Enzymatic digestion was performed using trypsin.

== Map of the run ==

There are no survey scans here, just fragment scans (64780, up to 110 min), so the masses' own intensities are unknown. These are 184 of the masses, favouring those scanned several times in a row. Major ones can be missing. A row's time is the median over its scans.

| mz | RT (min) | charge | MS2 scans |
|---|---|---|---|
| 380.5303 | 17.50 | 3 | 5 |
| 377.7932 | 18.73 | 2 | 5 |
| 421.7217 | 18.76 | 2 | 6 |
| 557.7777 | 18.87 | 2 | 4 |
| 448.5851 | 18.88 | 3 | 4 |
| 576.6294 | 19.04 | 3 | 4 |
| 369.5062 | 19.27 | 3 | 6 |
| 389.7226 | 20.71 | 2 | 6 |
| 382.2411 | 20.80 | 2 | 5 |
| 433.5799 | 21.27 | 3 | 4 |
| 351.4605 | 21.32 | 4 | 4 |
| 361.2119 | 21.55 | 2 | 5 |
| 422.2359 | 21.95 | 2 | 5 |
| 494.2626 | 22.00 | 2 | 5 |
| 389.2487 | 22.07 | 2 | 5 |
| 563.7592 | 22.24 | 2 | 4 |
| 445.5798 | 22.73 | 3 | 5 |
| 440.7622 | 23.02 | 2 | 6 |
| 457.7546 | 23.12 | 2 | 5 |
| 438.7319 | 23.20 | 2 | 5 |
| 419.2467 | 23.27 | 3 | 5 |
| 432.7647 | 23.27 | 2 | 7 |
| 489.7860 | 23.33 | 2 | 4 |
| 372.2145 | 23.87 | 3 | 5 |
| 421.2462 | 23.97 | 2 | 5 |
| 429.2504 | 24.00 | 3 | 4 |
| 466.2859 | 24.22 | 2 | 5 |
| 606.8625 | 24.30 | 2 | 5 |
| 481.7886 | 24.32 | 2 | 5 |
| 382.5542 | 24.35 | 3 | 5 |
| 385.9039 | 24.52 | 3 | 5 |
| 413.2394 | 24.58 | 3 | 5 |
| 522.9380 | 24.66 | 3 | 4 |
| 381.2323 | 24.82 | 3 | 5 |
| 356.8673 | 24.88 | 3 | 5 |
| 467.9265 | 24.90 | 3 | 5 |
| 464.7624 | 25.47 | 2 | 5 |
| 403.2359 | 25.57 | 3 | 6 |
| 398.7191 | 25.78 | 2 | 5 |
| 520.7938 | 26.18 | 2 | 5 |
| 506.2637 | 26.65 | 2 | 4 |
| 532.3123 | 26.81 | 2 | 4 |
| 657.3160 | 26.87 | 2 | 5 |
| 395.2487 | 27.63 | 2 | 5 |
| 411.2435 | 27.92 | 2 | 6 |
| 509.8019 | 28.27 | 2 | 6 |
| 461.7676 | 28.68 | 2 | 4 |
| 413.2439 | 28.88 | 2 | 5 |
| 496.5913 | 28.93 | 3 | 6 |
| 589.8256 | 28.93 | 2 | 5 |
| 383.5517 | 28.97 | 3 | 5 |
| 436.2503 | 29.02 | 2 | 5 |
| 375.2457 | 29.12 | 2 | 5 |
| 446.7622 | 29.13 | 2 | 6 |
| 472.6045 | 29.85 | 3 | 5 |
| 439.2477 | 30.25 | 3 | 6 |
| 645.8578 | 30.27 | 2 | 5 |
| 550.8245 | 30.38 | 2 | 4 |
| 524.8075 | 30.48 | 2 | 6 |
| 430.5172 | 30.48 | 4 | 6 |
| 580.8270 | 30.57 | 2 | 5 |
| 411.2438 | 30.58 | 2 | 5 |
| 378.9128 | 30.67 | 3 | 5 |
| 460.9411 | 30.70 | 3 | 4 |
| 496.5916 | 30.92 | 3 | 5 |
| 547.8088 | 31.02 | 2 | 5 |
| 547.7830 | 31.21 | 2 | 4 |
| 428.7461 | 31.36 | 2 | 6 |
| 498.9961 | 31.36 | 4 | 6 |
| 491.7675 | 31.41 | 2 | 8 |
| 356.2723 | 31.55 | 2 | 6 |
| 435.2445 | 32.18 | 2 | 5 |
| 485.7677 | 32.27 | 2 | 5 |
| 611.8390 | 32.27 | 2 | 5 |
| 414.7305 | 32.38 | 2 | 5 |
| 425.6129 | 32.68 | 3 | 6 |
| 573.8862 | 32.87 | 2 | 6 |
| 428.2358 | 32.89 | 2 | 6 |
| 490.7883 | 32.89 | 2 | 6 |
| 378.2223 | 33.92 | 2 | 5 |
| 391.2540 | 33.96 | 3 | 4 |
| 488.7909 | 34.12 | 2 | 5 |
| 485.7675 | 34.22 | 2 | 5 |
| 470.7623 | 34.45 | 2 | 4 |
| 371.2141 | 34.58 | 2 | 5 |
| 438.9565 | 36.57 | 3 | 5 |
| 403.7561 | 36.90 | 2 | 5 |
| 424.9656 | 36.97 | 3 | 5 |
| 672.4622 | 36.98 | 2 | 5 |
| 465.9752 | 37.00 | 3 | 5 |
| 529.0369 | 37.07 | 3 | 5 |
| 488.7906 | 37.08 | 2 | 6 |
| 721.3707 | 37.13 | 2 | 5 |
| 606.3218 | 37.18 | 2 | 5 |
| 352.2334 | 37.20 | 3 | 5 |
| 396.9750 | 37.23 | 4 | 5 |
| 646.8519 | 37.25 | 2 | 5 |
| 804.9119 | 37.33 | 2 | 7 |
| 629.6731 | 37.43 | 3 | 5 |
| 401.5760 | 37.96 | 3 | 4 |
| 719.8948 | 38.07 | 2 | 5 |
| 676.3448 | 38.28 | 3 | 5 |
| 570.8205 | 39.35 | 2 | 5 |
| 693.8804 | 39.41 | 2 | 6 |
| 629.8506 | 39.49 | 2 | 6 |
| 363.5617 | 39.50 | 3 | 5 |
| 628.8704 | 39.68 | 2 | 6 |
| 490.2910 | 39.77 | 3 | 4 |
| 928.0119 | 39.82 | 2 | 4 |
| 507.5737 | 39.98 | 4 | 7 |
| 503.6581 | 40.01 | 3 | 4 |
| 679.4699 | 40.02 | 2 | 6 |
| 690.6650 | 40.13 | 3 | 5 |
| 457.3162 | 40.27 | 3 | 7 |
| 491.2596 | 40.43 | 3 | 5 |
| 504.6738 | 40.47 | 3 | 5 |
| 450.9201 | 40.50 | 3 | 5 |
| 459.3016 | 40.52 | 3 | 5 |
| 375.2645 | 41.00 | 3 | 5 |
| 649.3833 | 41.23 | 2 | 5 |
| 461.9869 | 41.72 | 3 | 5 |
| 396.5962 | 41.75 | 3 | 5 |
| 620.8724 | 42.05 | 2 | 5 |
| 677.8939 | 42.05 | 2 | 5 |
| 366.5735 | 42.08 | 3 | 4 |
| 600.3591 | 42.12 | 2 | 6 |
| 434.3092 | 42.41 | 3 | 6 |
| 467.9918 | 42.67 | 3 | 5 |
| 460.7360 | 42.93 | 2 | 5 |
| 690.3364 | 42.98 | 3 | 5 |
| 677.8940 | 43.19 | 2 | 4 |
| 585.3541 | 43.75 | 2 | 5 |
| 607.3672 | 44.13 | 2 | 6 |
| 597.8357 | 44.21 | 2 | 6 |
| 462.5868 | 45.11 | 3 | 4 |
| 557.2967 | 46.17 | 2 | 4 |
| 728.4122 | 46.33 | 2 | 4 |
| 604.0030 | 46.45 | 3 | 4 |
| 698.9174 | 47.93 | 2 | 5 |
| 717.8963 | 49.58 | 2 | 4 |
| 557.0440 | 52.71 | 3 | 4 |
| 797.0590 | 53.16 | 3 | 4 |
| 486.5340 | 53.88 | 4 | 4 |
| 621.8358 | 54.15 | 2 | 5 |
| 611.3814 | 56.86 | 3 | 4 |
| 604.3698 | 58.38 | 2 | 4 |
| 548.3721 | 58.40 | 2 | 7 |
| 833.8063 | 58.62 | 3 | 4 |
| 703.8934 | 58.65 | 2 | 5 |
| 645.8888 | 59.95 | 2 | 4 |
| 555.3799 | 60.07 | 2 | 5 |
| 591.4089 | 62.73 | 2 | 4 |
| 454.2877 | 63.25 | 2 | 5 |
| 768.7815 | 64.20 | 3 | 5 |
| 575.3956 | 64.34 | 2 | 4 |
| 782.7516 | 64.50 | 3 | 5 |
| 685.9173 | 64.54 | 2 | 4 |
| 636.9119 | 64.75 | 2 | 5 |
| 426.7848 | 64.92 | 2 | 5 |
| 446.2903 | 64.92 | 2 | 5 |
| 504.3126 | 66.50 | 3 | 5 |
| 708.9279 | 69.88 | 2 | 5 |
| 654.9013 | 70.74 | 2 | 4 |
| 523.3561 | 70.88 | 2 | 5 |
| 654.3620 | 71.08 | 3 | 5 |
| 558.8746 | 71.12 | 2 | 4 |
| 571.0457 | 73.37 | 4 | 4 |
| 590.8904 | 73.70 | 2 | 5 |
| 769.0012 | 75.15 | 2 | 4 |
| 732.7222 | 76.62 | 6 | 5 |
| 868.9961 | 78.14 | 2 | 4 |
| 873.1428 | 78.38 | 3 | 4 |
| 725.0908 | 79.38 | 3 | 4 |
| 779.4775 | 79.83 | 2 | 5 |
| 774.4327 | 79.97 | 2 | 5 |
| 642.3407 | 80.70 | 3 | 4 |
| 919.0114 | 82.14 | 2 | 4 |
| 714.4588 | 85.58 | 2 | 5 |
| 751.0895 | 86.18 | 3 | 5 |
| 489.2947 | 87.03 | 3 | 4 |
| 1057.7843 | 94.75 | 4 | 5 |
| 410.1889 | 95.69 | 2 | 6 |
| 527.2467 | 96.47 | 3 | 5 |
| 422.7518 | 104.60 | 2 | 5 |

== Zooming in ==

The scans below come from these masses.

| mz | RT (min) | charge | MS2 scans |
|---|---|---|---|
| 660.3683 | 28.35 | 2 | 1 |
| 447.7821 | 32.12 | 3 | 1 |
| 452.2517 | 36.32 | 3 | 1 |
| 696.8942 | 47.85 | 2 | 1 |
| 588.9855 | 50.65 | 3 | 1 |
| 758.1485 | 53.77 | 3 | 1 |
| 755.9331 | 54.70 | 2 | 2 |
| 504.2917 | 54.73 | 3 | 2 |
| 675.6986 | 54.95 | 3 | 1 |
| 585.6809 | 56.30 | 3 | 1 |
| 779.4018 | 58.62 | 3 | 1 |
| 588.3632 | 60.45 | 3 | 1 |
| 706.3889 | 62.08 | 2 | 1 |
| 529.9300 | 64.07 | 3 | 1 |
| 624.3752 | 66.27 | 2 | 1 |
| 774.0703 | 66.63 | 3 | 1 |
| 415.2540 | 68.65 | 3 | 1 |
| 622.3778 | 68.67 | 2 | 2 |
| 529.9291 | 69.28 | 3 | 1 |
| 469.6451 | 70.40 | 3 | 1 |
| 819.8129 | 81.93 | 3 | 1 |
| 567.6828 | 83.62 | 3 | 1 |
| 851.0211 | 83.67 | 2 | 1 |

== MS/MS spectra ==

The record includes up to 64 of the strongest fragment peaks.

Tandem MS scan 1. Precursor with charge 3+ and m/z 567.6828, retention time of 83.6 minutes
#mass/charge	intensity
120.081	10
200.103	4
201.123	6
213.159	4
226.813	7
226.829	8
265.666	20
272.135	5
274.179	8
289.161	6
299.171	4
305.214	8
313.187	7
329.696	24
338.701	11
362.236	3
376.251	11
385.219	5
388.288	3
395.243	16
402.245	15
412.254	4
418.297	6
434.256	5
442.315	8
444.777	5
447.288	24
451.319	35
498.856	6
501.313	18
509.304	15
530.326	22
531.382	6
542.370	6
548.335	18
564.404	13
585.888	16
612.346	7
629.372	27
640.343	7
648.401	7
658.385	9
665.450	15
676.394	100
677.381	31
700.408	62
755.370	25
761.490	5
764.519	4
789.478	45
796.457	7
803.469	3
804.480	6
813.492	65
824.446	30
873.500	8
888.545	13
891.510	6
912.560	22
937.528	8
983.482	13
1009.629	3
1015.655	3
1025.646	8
Assigned peaks: y2 289.161; y3 402.245; y4 501.313; y5 629.372; y6 700.408; y7 813.492; y8 912.560; y9 1025.646; b1 376.251; b2 447.288; b3 548.335; b4 676.394; b5 789.478; b6 888.545; y2-17 272.135; y3-17 385.219; y5-17 612.346; b3-18 530.326; b4-18 658.385; a4 648.401; int AQ 200.103; int LV 213.159; int AQV 299.171; int IAQ 313.187; int VIAQ 412.254; intact tag 305.214
Call: [+304.2071]-AATQLVIAQVLNR
P(correct): 99%
Not ruled out: none found

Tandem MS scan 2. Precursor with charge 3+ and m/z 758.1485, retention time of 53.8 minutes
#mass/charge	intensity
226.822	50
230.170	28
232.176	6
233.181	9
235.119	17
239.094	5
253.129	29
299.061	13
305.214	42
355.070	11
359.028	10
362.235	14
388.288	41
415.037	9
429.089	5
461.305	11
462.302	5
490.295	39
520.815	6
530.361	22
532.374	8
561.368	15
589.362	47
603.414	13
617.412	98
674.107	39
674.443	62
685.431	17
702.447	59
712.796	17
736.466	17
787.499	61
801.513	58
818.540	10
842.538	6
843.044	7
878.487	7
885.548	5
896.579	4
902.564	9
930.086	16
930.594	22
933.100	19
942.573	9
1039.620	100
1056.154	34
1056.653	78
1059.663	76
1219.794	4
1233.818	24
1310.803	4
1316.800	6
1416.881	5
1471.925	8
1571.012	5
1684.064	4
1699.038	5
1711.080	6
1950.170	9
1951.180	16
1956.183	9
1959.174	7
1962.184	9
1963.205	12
Assigned peaks: y2 253.129; y3 685.431; y5 885.548; y6 942.573; y7 1039.620; y8 1471.925; y8^2+ 736.466; y10 1684.064; y10^2+ 842.538; b1 362.235; b2 490.295; b3 589.362; b4 702.447; b5 801.513; b6 1233.818; b6^2+ 617.412; y2-18 235.119; a2 462.302; a3 561.368; int PGTVK[+304.2071] 787.499; intact tag 305.214; y10^2+ iso1 843.044
Call: [+304.2071]-GQVLVK[+304.2071]PGTVK[+304.2071]PH
P(correct): 99%
Not ruled out: none found

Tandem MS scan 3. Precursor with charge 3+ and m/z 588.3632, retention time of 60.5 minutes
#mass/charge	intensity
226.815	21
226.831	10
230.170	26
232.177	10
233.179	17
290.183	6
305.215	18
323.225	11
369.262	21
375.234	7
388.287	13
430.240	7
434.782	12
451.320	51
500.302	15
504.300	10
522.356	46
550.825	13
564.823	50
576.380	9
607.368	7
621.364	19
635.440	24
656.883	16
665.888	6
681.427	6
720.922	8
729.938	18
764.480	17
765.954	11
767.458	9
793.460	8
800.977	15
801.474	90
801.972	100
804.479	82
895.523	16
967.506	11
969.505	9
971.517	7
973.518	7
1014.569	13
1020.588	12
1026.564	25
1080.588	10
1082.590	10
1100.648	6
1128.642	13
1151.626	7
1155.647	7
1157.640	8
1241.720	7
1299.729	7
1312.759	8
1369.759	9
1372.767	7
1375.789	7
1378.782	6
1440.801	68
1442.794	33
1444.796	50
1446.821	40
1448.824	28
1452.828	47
Assigned peaks: y1 451.320; y2 522.356; y3 635.440; y4 764.480; y5 895.523; y6 1026.564; b1^2+ 369.262; b2^2+ 434.782; b3^2+ 500.302; b4 1128.642; b4^2+ 564.823; b5 1241.720; b5^2+ 621.364; b6 1312.759; b6^2+ 656.883; a4 1100.648; intact tag 305.215
Call: [+304.2071]-K[+304.2071]MMEIAK[+304.2071]
P(correct): 99%
Not ruled out: none found

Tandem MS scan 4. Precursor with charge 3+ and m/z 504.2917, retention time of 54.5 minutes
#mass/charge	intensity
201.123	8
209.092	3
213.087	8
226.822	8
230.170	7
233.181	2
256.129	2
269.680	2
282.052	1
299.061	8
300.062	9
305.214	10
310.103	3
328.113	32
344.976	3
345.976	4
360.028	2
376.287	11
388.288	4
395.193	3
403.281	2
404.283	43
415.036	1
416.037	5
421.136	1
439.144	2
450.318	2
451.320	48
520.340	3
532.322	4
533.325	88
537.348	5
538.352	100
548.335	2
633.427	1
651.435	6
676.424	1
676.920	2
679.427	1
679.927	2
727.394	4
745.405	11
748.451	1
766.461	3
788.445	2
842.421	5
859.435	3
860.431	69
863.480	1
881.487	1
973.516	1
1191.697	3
Assigned peaks: y1 451.320; y2 538.352; y2^2+ 269.680; y3 651.435; y4 766.461; y5 881.487; b1 404.283; b2 533.325; b4 745.405; b5 860.431; b6 973.516; y2-18 520.340; y3-18 633.427; y4-18 748.451; y5-18 863.480; b4-18 727.394; b5-18 842.421; a1 376.287; int LS 201.123; int PD 213.087; int PDD 328.113; intact tag 305.214
Call: [+304.2071]-VEPDDLSK[+304.2071]
P(correct): 99%
Not ruled out: none found

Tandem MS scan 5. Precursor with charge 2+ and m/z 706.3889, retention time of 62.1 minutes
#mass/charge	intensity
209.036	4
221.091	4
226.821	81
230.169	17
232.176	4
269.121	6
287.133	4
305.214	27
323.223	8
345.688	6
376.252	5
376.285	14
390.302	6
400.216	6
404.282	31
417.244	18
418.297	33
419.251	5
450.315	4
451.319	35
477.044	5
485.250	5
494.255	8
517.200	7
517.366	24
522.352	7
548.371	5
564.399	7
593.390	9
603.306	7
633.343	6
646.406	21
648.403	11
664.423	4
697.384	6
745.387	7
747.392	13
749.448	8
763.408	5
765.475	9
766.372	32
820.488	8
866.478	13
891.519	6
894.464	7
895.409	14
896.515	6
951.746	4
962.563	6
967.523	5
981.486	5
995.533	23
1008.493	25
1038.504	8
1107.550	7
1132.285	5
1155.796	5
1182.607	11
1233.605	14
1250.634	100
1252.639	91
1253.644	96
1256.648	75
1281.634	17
Assigned peaks: y3 417.244; y5 603.306; y6 766.372; y7 895.409; y8 1008.493; b1 404.282; b2 517.366; b3 646.406; b5 866.478; b6 995.533; y2-17 287.133; y3-17 400.216; a1 376.285; p-18^2+ 697.384; intact tag 305.214
Call: [+304.2071]-VIEYGELER
P(correct): 99%
Not ruled out: none found
Probably co-isolated: [+304.2071]-IVMTAAAK[+304.2071], charge 2, m/z 706.94; its peaks: y1 451.319; y2 522.352; y3 593.390; b3 648.403; b4 749.448; y5 765.475; b5 820.488; b6 891.519; y6 896.515; b7 962.563

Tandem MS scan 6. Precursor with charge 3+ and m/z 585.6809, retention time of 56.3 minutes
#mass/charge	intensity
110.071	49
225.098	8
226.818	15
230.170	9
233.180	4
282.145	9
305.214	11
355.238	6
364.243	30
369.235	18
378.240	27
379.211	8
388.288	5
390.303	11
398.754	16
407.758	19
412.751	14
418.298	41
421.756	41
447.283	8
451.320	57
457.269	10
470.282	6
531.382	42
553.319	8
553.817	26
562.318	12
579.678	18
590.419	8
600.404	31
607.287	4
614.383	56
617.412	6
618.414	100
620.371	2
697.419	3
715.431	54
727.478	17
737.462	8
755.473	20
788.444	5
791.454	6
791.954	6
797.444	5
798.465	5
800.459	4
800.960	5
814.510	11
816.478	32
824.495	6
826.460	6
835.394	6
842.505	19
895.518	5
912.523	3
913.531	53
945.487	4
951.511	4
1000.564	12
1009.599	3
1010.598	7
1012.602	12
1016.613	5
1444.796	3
Assigned peaks: y1 451.320; y2 614.383; y3 715.431; y4 816.478; y5 913.531; y5^2+ 457.269; y6 1000.564; b1 418.298; b2 531.382; b3 618.414; b4 755.473; b4^2+ 378.240; b5 842.505; b5^2+ 421.756; b6^2+ 470.282; y3-18 697.419; y4-18 798.465; y5-18 895.518; b3-18 600.404; b4-18 737.462; b4-18^2+ 369.235; b5-18 824.495; b5-18^2+ 412.751; a1 390.303; a3 590.419; a4 727.478; a5 814.510; p-18^3+ 579.678; int SH 225.098; imm H 110.071; intact tag 305.214
Call: [+304.2071]-LLSHSPTTYK[+304.2071]
P(correct): 99%
Not ruled out: none found

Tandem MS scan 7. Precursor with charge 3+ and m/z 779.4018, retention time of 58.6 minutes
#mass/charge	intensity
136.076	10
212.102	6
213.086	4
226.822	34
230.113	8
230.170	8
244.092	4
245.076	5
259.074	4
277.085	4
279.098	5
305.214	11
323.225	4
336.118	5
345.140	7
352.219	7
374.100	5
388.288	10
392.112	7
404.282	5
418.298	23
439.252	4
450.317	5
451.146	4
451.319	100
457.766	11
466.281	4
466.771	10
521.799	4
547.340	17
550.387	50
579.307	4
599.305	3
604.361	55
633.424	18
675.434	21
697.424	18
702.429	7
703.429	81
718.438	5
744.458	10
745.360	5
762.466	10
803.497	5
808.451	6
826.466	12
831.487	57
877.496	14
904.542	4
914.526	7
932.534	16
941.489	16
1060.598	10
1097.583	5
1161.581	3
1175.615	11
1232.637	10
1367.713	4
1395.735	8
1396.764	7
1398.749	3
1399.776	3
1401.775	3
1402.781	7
Assigned peaks: y1 451.319; y2 550.387; y3 697.424; y4 826.466; y5 941.489; y7 1161.581; b1 418.298; b2 547.340; b3 604.361; b4 703.429; b5 831.487; b6 932.534; b7 1060.598; b8 1175.615; b9 1232.637; y3-64 633.424; y4-64 762.466; y4-18 808.451; y5-64 877.496; y7-64 1097.583; b6-18 914.526; a4 675.434; a5 803.497; a6 904.542; int QT-18 212.102; int QT 230.113; int QD 244.092; int DE 245.076; int EM[+15.9949]-18 259.074; int EM[+15.9949] 277.085; int YD 279.098; int DGY 336.118; int TQD 345.140; int DEM[+15.9949]-18 374.100; int DEM[+15.9949] 392.112; int DGYD 451.146; imm Y 136.076; intact tag 305.214
Call: [+304.2071]-LEGVQTQDGYDEM[+15.9949]VK[+304.2071]
P(correct): 99%
Not ruled out: none found

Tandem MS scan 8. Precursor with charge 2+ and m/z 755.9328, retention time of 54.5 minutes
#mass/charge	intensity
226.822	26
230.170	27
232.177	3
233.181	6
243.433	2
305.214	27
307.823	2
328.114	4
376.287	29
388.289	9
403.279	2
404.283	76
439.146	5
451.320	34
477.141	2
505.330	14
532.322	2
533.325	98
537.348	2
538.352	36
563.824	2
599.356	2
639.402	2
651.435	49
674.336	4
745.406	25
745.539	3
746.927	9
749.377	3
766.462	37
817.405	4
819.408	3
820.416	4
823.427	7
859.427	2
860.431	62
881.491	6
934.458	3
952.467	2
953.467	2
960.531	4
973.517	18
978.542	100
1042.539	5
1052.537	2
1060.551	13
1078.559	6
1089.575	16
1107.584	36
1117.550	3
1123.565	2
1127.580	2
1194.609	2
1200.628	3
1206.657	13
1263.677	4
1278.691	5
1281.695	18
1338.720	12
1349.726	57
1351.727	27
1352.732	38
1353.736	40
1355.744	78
The same neutral mass as scan 4, at another charge and at about the same time. The peaks in common include that scan's b4, b5, b6, y1, y2, y3, y4 and y5.
Assigned peaks: y1 451.320; y2 538.352; y3 651.435; y4 766.462; y5 881.491; y6 978.542; y7 1107.584; b1 404.283; b2 533.325; b4 745.406; b5 860.431; b6 973.517; b7 1060.551; y6-18 960.531; y7-18 1089.575; b7-18 1042.539; a1 376.287; a2 505.330; p-18^2+ 746.927; int PDD 328.114; intact tag 305.214
Call: [+304.2071]-VEPDDLSK[+304.2071]
P(correct): 99%
Not ruled out: none found

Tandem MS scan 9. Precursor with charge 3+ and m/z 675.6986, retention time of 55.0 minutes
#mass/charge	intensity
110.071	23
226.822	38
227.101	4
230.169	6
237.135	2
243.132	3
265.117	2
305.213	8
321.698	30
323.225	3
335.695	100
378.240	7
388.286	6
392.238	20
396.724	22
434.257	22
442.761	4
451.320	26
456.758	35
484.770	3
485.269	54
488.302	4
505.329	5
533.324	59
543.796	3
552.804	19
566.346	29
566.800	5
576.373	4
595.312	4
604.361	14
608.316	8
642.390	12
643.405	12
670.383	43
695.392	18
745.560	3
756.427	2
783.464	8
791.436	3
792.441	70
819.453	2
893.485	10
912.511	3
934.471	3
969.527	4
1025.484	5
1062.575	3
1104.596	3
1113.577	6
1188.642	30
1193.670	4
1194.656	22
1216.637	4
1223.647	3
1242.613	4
Assigned peaks: y1 451.320; y2 566.346; y3 695.392; y4 792.441; y4^2+ 396.724; y5 893.485; y7 1113.577; y8 1242.613; b1 434.257; b2 533.324; b3 670.383; b3^2+ 335.695; b4 783.464; b4^2+ 392.238; b5 912.511; b5^2+ 456.758; b6 969.527; b6^2+ 485.269; b7^2+ 566.800; b8-18^2+ 608.316; a2 505.329; a3 642.390; int PE 227.101; int VH 237.135; int IE 243.132; int YT 265.117; imm H 110.071; intact tag 305.213
Call: [+304.2071]-EVHIEGYTPEDK[+304.2071]
P(correct): 99%
Not ruled out: none found

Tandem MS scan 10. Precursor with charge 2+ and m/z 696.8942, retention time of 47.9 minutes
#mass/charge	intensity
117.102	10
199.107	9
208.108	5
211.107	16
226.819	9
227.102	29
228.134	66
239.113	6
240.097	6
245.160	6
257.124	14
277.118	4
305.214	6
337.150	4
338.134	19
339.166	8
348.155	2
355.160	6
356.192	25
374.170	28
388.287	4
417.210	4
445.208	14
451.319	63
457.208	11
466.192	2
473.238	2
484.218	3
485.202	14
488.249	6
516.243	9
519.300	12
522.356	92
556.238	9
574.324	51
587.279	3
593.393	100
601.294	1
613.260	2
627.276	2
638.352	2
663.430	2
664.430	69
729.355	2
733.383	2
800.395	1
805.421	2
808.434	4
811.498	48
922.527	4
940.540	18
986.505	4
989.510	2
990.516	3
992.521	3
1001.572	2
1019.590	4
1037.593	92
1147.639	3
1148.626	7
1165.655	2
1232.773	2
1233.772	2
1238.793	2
Assigned peaks: y1 451.319; y2 522.356; y3 593.393; y4 664.430; y5 811.498; y6 940.540; y7 1037.593; y7^2+ 519.300; y8 1165.655; b2 228.134; b3 356.192; b6 729.355; b7 800.395; y6-18 922.527; y7-18 1019.590; y8-18 1147.639; y8-17 1148.626; y8-18^2+ 574.324; y9-18^2+ 638.352; b2-17 211.107; b3-17 339.166; int PE-28 199.107; int PE 227.102; int QQ 257.124; int EF 277.118; int QPE-18 337.150; int EFA 348.155; int QPE 355.160; int PEF 374.170; int PEFA 445.208; int PEFAA 516.243; int PEFAAA 587.279; intact tag 305.214
Call: VQQPEFAAAK[+304.2071]
P(correct): 99%
Not ruled out: none found

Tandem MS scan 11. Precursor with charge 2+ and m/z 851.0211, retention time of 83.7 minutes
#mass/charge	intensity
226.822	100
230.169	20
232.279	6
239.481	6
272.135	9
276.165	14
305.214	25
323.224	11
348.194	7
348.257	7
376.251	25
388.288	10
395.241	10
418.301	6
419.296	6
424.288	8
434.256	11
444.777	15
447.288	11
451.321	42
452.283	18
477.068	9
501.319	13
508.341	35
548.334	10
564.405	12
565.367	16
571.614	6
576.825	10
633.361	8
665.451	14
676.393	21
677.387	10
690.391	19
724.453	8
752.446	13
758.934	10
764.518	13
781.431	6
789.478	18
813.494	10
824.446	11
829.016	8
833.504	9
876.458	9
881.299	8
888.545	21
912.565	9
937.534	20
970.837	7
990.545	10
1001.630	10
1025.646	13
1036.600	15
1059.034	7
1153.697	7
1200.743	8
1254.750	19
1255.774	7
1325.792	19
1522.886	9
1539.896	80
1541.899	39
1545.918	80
Same neutral mass as scan 1, in a different charge state and at about the same time. The peaks in common include scan 1's b3, b4, b5, b6, y4, y7, y8 and y9.
Assigned peaks: y4 501.319; y7 813.494; y8 912.565; y9 1025.646; y10 1153.697; y11 1254.750; y12 1325.792; b1 376.251; b2 447.288; b3 548.334; b4 676.393; b5 789.478; b6 888.545; b7 1001.630; y2-17 272.135; a1 348.257; a2 419.296; intact tag 305.214
Call: [+304.2071]-AATQLVIAQVLNR
P(correct): 99%
Not ruled out: none found

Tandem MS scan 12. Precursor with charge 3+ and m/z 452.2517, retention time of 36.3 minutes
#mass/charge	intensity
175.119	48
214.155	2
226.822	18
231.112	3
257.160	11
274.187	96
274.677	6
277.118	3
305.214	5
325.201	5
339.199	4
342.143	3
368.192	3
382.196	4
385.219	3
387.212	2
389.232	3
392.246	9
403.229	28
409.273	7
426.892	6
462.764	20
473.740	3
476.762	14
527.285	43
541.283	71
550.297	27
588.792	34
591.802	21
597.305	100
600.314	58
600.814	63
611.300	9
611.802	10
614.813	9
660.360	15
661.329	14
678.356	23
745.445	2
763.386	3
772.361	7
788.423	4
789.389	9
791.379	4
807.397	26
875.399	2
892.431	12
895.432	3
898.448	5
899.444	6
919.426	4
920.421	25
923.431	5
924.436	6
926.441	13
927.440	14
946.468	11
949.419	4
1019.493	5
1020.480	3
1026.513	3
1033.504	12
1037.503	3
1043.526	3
Assigned peaks: y1 175.119; y2 274.187; y3 403.229; y4 550.297; y5 678.356; y6 807.397; b1 392.246; b2^2+ 274.677; b3^2+ 339.199; b5^2+ 476.762; b6^2+ 541.283; y2-17 257.160; y3-18 385.219; y5-17 661.329; y6-18 789.389; y7-17 946.468; y7-17^2+ 473.740; b3-17 660.360; b4-17 788.423; int FE 277.118; intact tag 305.214
Call: [+304.2071]-SREQFEVR
P(correct): 99%
Not ruled out: none found

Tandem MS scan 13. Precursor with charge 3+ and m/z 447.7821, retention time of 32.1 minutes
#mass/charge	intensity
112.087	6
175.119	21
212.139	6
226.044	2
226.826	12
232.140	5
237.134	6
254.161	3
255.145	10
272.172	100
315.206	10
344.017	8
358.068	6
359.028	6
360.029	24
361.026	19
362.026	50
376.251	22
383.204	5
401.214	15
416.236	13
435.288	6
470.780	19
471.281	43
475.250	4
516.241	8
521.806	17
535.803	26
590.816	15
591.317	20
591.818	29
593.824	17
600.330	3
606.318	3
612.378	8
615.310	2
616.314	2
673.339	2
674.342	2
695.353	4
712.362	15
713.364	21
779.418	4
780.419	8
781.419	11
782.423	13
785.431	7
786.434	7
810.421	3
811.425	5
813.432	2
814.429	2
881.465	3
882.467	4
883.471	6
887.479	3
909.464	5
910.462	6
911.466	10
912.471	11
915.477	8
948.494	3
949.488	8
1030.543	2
Assigned peaks: nothing assigned
Call: unassigned

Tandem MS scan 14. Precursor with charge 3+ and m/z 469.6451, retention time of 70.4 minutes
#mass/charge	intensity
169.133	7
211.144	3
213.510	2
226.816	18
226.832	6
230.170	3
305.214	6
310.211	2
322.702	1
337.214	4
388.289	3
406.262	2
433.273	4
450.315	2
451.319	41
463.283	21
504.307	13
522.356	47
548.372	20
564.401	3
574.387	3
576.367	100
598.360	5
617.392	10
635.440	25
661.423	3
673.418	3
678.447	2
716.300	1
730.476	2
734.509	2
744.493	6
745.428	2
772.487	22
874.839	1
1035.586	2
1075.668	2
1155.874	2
Assigned peaks: y1 451.319; y2 522.356; y3 635.440; y4 734.509; b1 406.262; b2 463.283; b3 576.367; b4 673.418; b5 772.487; a3 548.372; a5 744.493; int LP 211.144; int LPV 310.211; intact tag 305.214
Call: [+304.2071]-TGLPVLAK[+304.2071]
P(correct): 99%
Not ruled out: none found

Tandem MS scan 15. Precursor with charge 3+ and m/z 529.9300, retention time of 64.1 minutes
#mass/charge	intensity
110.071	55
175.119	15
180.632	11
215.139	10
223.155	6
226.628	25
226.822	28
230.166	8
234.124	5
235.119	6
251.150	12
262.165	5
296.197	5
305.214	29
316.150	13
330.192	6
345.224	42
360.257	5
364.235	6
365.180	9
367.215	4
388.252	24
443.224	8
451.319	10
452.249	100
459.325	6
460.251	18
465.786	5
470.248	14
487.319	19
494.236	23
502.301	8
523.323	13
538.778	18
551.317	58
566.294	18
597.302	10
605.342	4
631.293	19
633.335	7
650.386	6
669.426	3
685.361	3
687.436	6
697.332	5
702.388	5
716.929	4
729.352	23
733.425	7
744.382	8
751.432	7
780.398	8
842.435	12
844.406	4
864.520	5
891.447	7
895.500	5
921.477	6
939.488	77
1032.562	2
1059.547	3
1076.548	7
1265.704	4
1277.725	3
Assigned peaks: y1 175.119; y4 494.236; y5 631.293; y5^2+ 316.150; y6 744.382; y7 891.447; b1 452.249; b2 566.294; b3 697.332; b4 844.406; b3-64 633.335; b4-64 780.398; int LH-28 223.155; int LH 251.150; imm H 110.071; intact tag 305.214
Call: [+304.2071]-M[+15.9949]NMFLHGFDR
P(correct): 99%
Not ruled out: none found

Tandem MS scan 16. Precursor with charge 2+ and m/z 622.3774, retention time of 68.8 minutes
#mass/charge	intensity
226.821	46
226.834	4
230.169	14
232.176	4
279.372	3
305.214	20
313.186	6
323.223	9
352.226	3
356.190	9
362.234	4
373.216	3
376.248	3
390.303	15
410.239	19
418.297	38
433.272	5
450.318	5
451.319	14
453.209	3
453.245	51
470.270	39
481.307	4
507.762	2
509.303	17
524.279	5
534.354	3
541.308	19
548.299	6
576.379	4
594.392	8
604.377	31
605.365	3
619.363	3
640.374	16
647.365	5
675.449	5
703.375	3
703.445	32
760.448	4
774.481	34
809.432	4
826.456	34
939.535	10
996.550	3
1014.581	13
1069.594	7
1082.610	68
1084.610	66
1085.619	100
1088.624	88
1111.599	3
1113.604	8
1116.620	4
Assigned peaks: y3 373.216; y4 470.270; y5 541.308; y6 640.374; y7 826.456; b1 418.297; b2 604.377; b3 703.445; b4 774.481; y3-17 356.190; y4-17 453.245; y5-17 524.279; y7-17 809.432; a1 390.303; a2 576.379; a3 675.449; intact tag 305.214
Call: [+304.2071]-LWVAPPTR
P(correct): 99%
Not ruled out: none found

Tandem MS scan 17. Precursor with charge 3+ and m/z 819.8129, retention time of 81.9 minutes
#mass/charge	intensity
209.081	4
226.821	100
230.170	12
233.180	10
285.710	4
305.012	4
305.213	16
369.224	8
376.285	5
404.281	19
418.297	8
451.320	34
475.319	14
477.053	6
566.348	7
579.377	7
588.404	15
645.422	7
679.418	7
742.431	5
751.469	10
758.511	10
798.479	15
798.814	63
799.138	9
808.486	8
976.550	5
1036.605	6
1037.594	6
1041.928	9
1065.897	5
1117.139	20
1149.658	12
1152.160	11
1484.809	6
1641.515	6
Assigned peaks: y1 451.320; y2 566.348; b1 404.281; b2 475.319; b3 588.404; b4 751.469; b5 808.486; b7 1036.605; a1 376.285; p-64^3+ 798.479; intact tag 305.213
Call: [+304.2071]-VALYGIDYLM[+15.9949]K[+304.2071]DK[+304.2071]
P(correct): 99%
Not ruled out: none found

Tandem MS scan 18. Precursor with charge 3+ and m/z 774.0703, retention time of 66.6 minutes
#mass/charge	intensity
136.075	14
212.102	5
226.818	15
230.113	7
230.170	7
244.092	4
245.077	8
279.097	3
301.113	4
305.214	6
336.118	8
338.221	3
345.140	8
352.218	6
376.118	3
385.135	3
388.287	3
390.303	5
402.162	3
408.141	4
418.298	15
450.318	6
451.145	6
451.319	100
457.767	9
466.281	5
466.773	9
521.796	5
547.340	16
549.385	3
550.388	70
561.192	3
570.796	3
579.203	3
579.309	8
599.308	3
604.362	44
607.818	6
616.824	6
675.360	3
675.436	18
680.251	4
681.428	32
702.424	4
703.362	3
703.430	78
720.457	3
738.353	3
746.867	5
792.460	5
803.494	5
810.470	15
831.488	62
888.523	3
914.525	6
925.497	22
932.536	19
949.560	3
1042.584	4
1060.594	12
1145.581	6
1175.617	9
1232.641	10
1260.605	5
Compared with scan 7, the neutral mass is about 15.99 Da lighter. Recurring here: scan 7's b4, b5, b6, b7, b8, b9, y1 and y2. Moved by the same mass: that scan's y3 to 681.428, y4 to 810.470, y5 to 925.497, y7 to 1145.581.
Assigned peaks: y1 451.319; y2 550.388; y3 681.428; y4 810.470; y5 925.497; y7 1145.581; y8 1260.605; b1 418.298; b2 547.340; b3 604.362; b4 703.430; b5 831.488; b6 932.536; b7 1060.594; b8 1175.617; b9 1232.641; y4-18 792.460; b6-18 914.525; b7-18 1042.584; a1 390.303; a4 675.436; a5 803.494; int QT-18 212.102; int QT 230.113; int QD 244.092; int DE 245.077; int YD 279.097; int QDG 301.113; int DGY 336.118; int TQD 345.140; int DEM 376.118; int TQDG 402.162; int YDE 408.141; int DGYD 451.145; imm Y 136.075; intact tag 305.214
Call: [+304.2071]-LEGVQTQDGYDEMVK[+304.2071]
P(correct): 99%
Not ruled out: none found

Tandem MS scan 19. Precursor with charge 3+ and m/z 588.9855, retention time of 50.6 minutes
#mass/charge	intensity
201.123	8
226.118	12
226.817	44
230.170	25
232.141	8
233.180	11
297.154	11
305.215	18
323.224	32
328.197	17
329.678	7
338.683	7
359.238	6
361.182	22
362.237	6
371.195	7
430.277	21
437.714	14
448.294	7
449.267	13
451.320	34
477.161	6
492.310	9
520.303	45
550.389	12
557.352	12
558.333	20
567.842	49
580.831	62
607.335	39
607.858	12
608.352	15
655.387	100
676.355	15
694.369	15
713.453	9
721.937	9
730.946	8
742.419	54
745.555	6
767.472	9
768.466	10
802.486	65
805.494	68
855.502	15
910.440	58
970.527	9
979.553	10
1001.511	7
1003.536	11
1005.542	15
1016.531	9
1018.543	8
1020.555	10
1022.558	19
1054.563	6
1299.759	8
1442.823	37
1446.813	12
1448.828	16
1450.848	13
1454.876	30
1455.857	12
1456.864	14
Assigned peaks: y3 359.238; y4 430.277; y5 558.333; y6 655.387; y6^2+ 328.197; y7 742.419; y8 855.502; y9 970.527; b1 362.237; b2 449.267; b3 520.303; b4 607.335; b5 694.369; b7 910.440; b5-18 676.355; a3 492.310; int PQA 297.154; intact tag 305.215
Call: [+304.2071]-GSASSTDLSPQAIAR
P(correct): 99%
Not ruled out: none found

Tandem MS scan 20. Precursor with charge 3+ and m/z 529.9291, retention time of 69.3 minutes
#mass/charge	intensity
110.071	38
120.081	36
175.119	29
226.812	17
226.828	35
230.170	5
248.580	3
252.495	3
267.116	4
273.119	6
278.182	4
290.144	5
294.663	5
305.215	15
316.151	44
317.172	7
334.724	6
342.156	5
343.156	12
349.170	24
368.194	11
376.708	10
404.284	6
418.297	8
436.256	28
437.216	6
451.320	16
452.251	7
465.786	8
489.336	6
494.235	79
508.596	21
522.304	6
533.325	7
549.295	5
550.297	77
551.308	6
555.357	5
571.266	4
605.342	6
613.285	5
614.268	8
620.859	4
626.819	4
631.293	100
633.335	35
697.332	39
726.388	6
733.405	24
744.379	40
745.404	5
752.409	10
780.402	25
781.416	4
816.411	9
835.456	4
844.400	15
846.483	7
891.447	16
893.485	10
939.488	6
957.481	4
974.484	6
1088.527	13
The same precursor as scan 15, but 5 min later. A modification may sit on another residue here, which would move the fragments between the two sites. The peaks in common include scan 15's b3, b4, y1, y4, y5, y5^2+, y6 and y7.
Assigned peaks: y1 175.119; y2 290.144; y3 437.216; y4 494.235; y5 631.293; y5^2+ 316.151; y6 744.379; y7 891.447; b1 436.256; b2 550.297; b3 697.332; b4 844.400; b5 957.481; y2-17 273.119; y5-18 613.285; y5-17 614.268; y8-64 974.484; y9-64 1088.527; b3-64 633.335; b4-64 780.402; b5-64 893.485; a2 522.304; a4 816.411; p-64^3+ 508.596; int HGF 342.156; imm H 110.071; imm F 120.081; intact tag 305.215
Call: [+304.2071]-MNM[+15.9949]FLHGFDR
P(correct): 99%
Not ruled out: none found

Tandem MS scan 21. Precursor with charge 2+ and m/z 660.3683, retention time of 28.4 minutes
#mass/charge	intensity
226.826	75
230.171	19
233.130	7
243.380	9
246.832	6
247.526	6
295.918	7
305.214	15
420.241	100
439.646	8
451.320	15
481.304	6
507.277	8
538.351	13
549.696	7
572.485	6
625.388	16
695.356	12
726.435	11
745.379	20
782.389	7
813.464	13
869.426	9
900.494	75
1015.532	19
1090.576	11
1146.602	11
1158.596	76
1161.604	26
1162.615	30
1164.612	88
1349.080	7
Assigned peaks: y1 451.320; y2 538.351; y3 625.388; y4 726.435; y5 813.464; y6 900.494; b1 420.241; b2 507.277; b4 695.356; b5 782.389; b6 869.426; intact tag 305.214
Call: [+304.2071]-N[+0.9840]SSTSSK[+304.2071]
P(correct): 99%
Not ruled out: none found

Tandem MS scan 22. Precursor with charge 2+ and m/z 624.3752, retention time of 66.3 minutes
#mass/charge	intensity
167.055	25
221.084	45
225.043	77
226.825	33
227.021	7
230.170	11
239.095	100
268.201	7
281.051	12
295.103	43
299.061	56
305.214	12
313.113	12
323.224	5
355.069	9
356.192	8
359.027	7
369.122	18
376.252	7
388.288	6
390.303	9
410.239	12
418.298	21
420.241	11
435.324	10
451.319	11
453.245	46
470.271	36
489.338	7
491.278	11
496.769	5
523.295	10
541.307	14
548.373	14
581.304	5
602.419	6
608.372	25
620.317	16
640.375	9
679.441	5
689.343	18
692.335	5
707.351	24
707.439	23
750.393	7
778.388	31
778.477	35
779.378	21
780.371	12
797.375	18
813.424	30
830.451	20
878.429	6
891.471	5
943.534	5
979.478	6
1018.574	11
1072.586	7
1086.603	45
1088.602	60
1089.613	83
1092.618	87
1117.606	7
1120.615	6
Against scan 16, the neutral mass is about 4.00 Da heavier. Recurring here: that scan's b1, y4, y5 and y6. Shifted by that mass: scan 16's b2 to 608.372, b3 to 707.439, b4 to 778.477, y7 to 830.451.
Assigned peaks: y4 470.271; y5 541.307; y6 640.375; y7 830.451; b1 418.298; b2 608.372; b3 707.439; b4 778.477; y3-17 356.192; y4-17 453.245; y5-18 523.295; y7-17 813.424; a1 390.303; a3 679.441; intact tag 305.214
Call: [+304.2071]-LW[+3.9949]VAPPTR
P(correct): 90%
Not ruled out: none found

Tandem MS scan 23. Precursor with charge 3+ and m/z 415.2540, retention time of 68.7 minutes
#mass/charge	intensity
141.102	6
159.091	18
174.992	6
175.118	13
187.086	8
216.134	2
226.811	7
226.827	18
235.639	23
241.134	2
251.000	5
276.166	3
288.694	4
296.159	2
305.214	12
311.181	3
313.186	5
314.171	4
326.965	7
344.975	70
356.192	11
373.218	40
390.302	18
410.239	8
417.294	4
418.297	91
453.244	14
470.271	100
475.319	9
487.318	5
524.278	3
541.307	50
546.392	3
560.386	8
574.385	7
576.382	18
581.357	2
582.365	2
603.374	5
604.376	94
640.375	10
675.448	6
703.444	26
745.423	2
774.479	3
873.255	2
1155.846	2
The same neutral mass as scan 16, at another charge and at about the same time. Recurring here: scan 16's b1, b2, b3, b4, y3, y4, y5 and y6.
Assigned peaks: y1 175.118; y2 276.166; y3 373.218; y4 470.271; y4^2+ 235.639; y5 541.307; y6 640.375; b1 418.297; b2 604.376; b3 703.444; b4 774.479; y3-17 356.192; y4-17 453.244; y5-17 524.278; a1 390.302; a2 576.382; a3 675.448; int PPT 296.159; imm W 159.091; intact tag 305.214
Call: [+304.2071]-LWVAPPTR
P(correct): 99%
Not ruled out: none found

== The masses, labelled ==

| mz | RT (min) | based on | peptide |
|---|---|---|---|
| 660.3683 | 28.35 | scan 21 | [+304.2071]-N[+0.9840]SSTSSK[+304.2071] |
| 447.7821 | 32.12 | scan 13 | unknown |
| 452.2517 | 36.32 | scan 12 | [+304.2071]-SREQFEVR |
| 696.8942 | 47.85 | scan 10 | VQQPEFAAAK[+304.2071] |
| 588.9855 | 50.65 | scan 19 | [+304.2071]-GSASSTDLSPQAIAR |
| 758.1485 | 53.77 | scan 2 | [+304.2071]-GQVLVK[+304.2071]PGTVK[+304.2071]PH |
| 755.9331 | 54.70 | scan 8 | [+304.2071]-VEPDDLSK[+304.2071] |
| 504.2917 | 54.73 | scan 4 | [+304.2071]-VEPDDLSK[+304.2071] |
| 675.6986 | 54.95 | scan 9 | [+304.2071]-EVHIEGYTPEDK[+304.2071] |
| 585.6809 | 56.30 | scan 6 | [+304.2071]-LLSHSPTTYK[+304.2071] |
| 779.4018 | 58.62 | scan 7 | [+304.2071]-LEGVQTQDGYDEM[+15.9949]VK[+304.2071] |
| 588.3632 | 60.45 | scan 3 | [+304.2071]-K[+304.2071]MMEIAK[+304.2071] |
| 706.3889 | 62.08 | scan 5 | [+304.2071]-VIEYGELER |
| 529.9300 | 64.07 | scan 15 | [+304.2071]-M[+15.9949]NMFLHGFDR |
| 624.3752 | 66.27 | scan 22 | [+304.2071]-LW[+3.9949]VAPPTR |
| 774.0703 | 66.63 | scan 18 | [+304.2071]-LEGVQTQDGYDEMVK[+304.2071] |
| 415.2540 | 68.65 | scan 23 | [+304.2071]-LWVAPPTR |
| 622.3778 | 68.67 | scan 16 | [+304.2071]-LWVAPPTR |
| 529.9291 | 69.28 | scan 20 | [+304.2071]-MNM[+15.9949]FLHGFDR |
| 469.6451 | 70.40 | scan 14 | [+304.2071]-TGLPVLAK[+304.2071] |
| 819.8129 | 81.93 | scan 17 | [+304.2071]-VALYGIDYLM[+15.9949]K[+304.2071]DK[+304.2071] |
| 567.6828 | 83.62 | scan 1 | [+304.2071]-AATQLVIAQVLNR |
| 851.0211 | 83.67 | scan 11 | [+304.2071]-AATQLVIAQVLNR |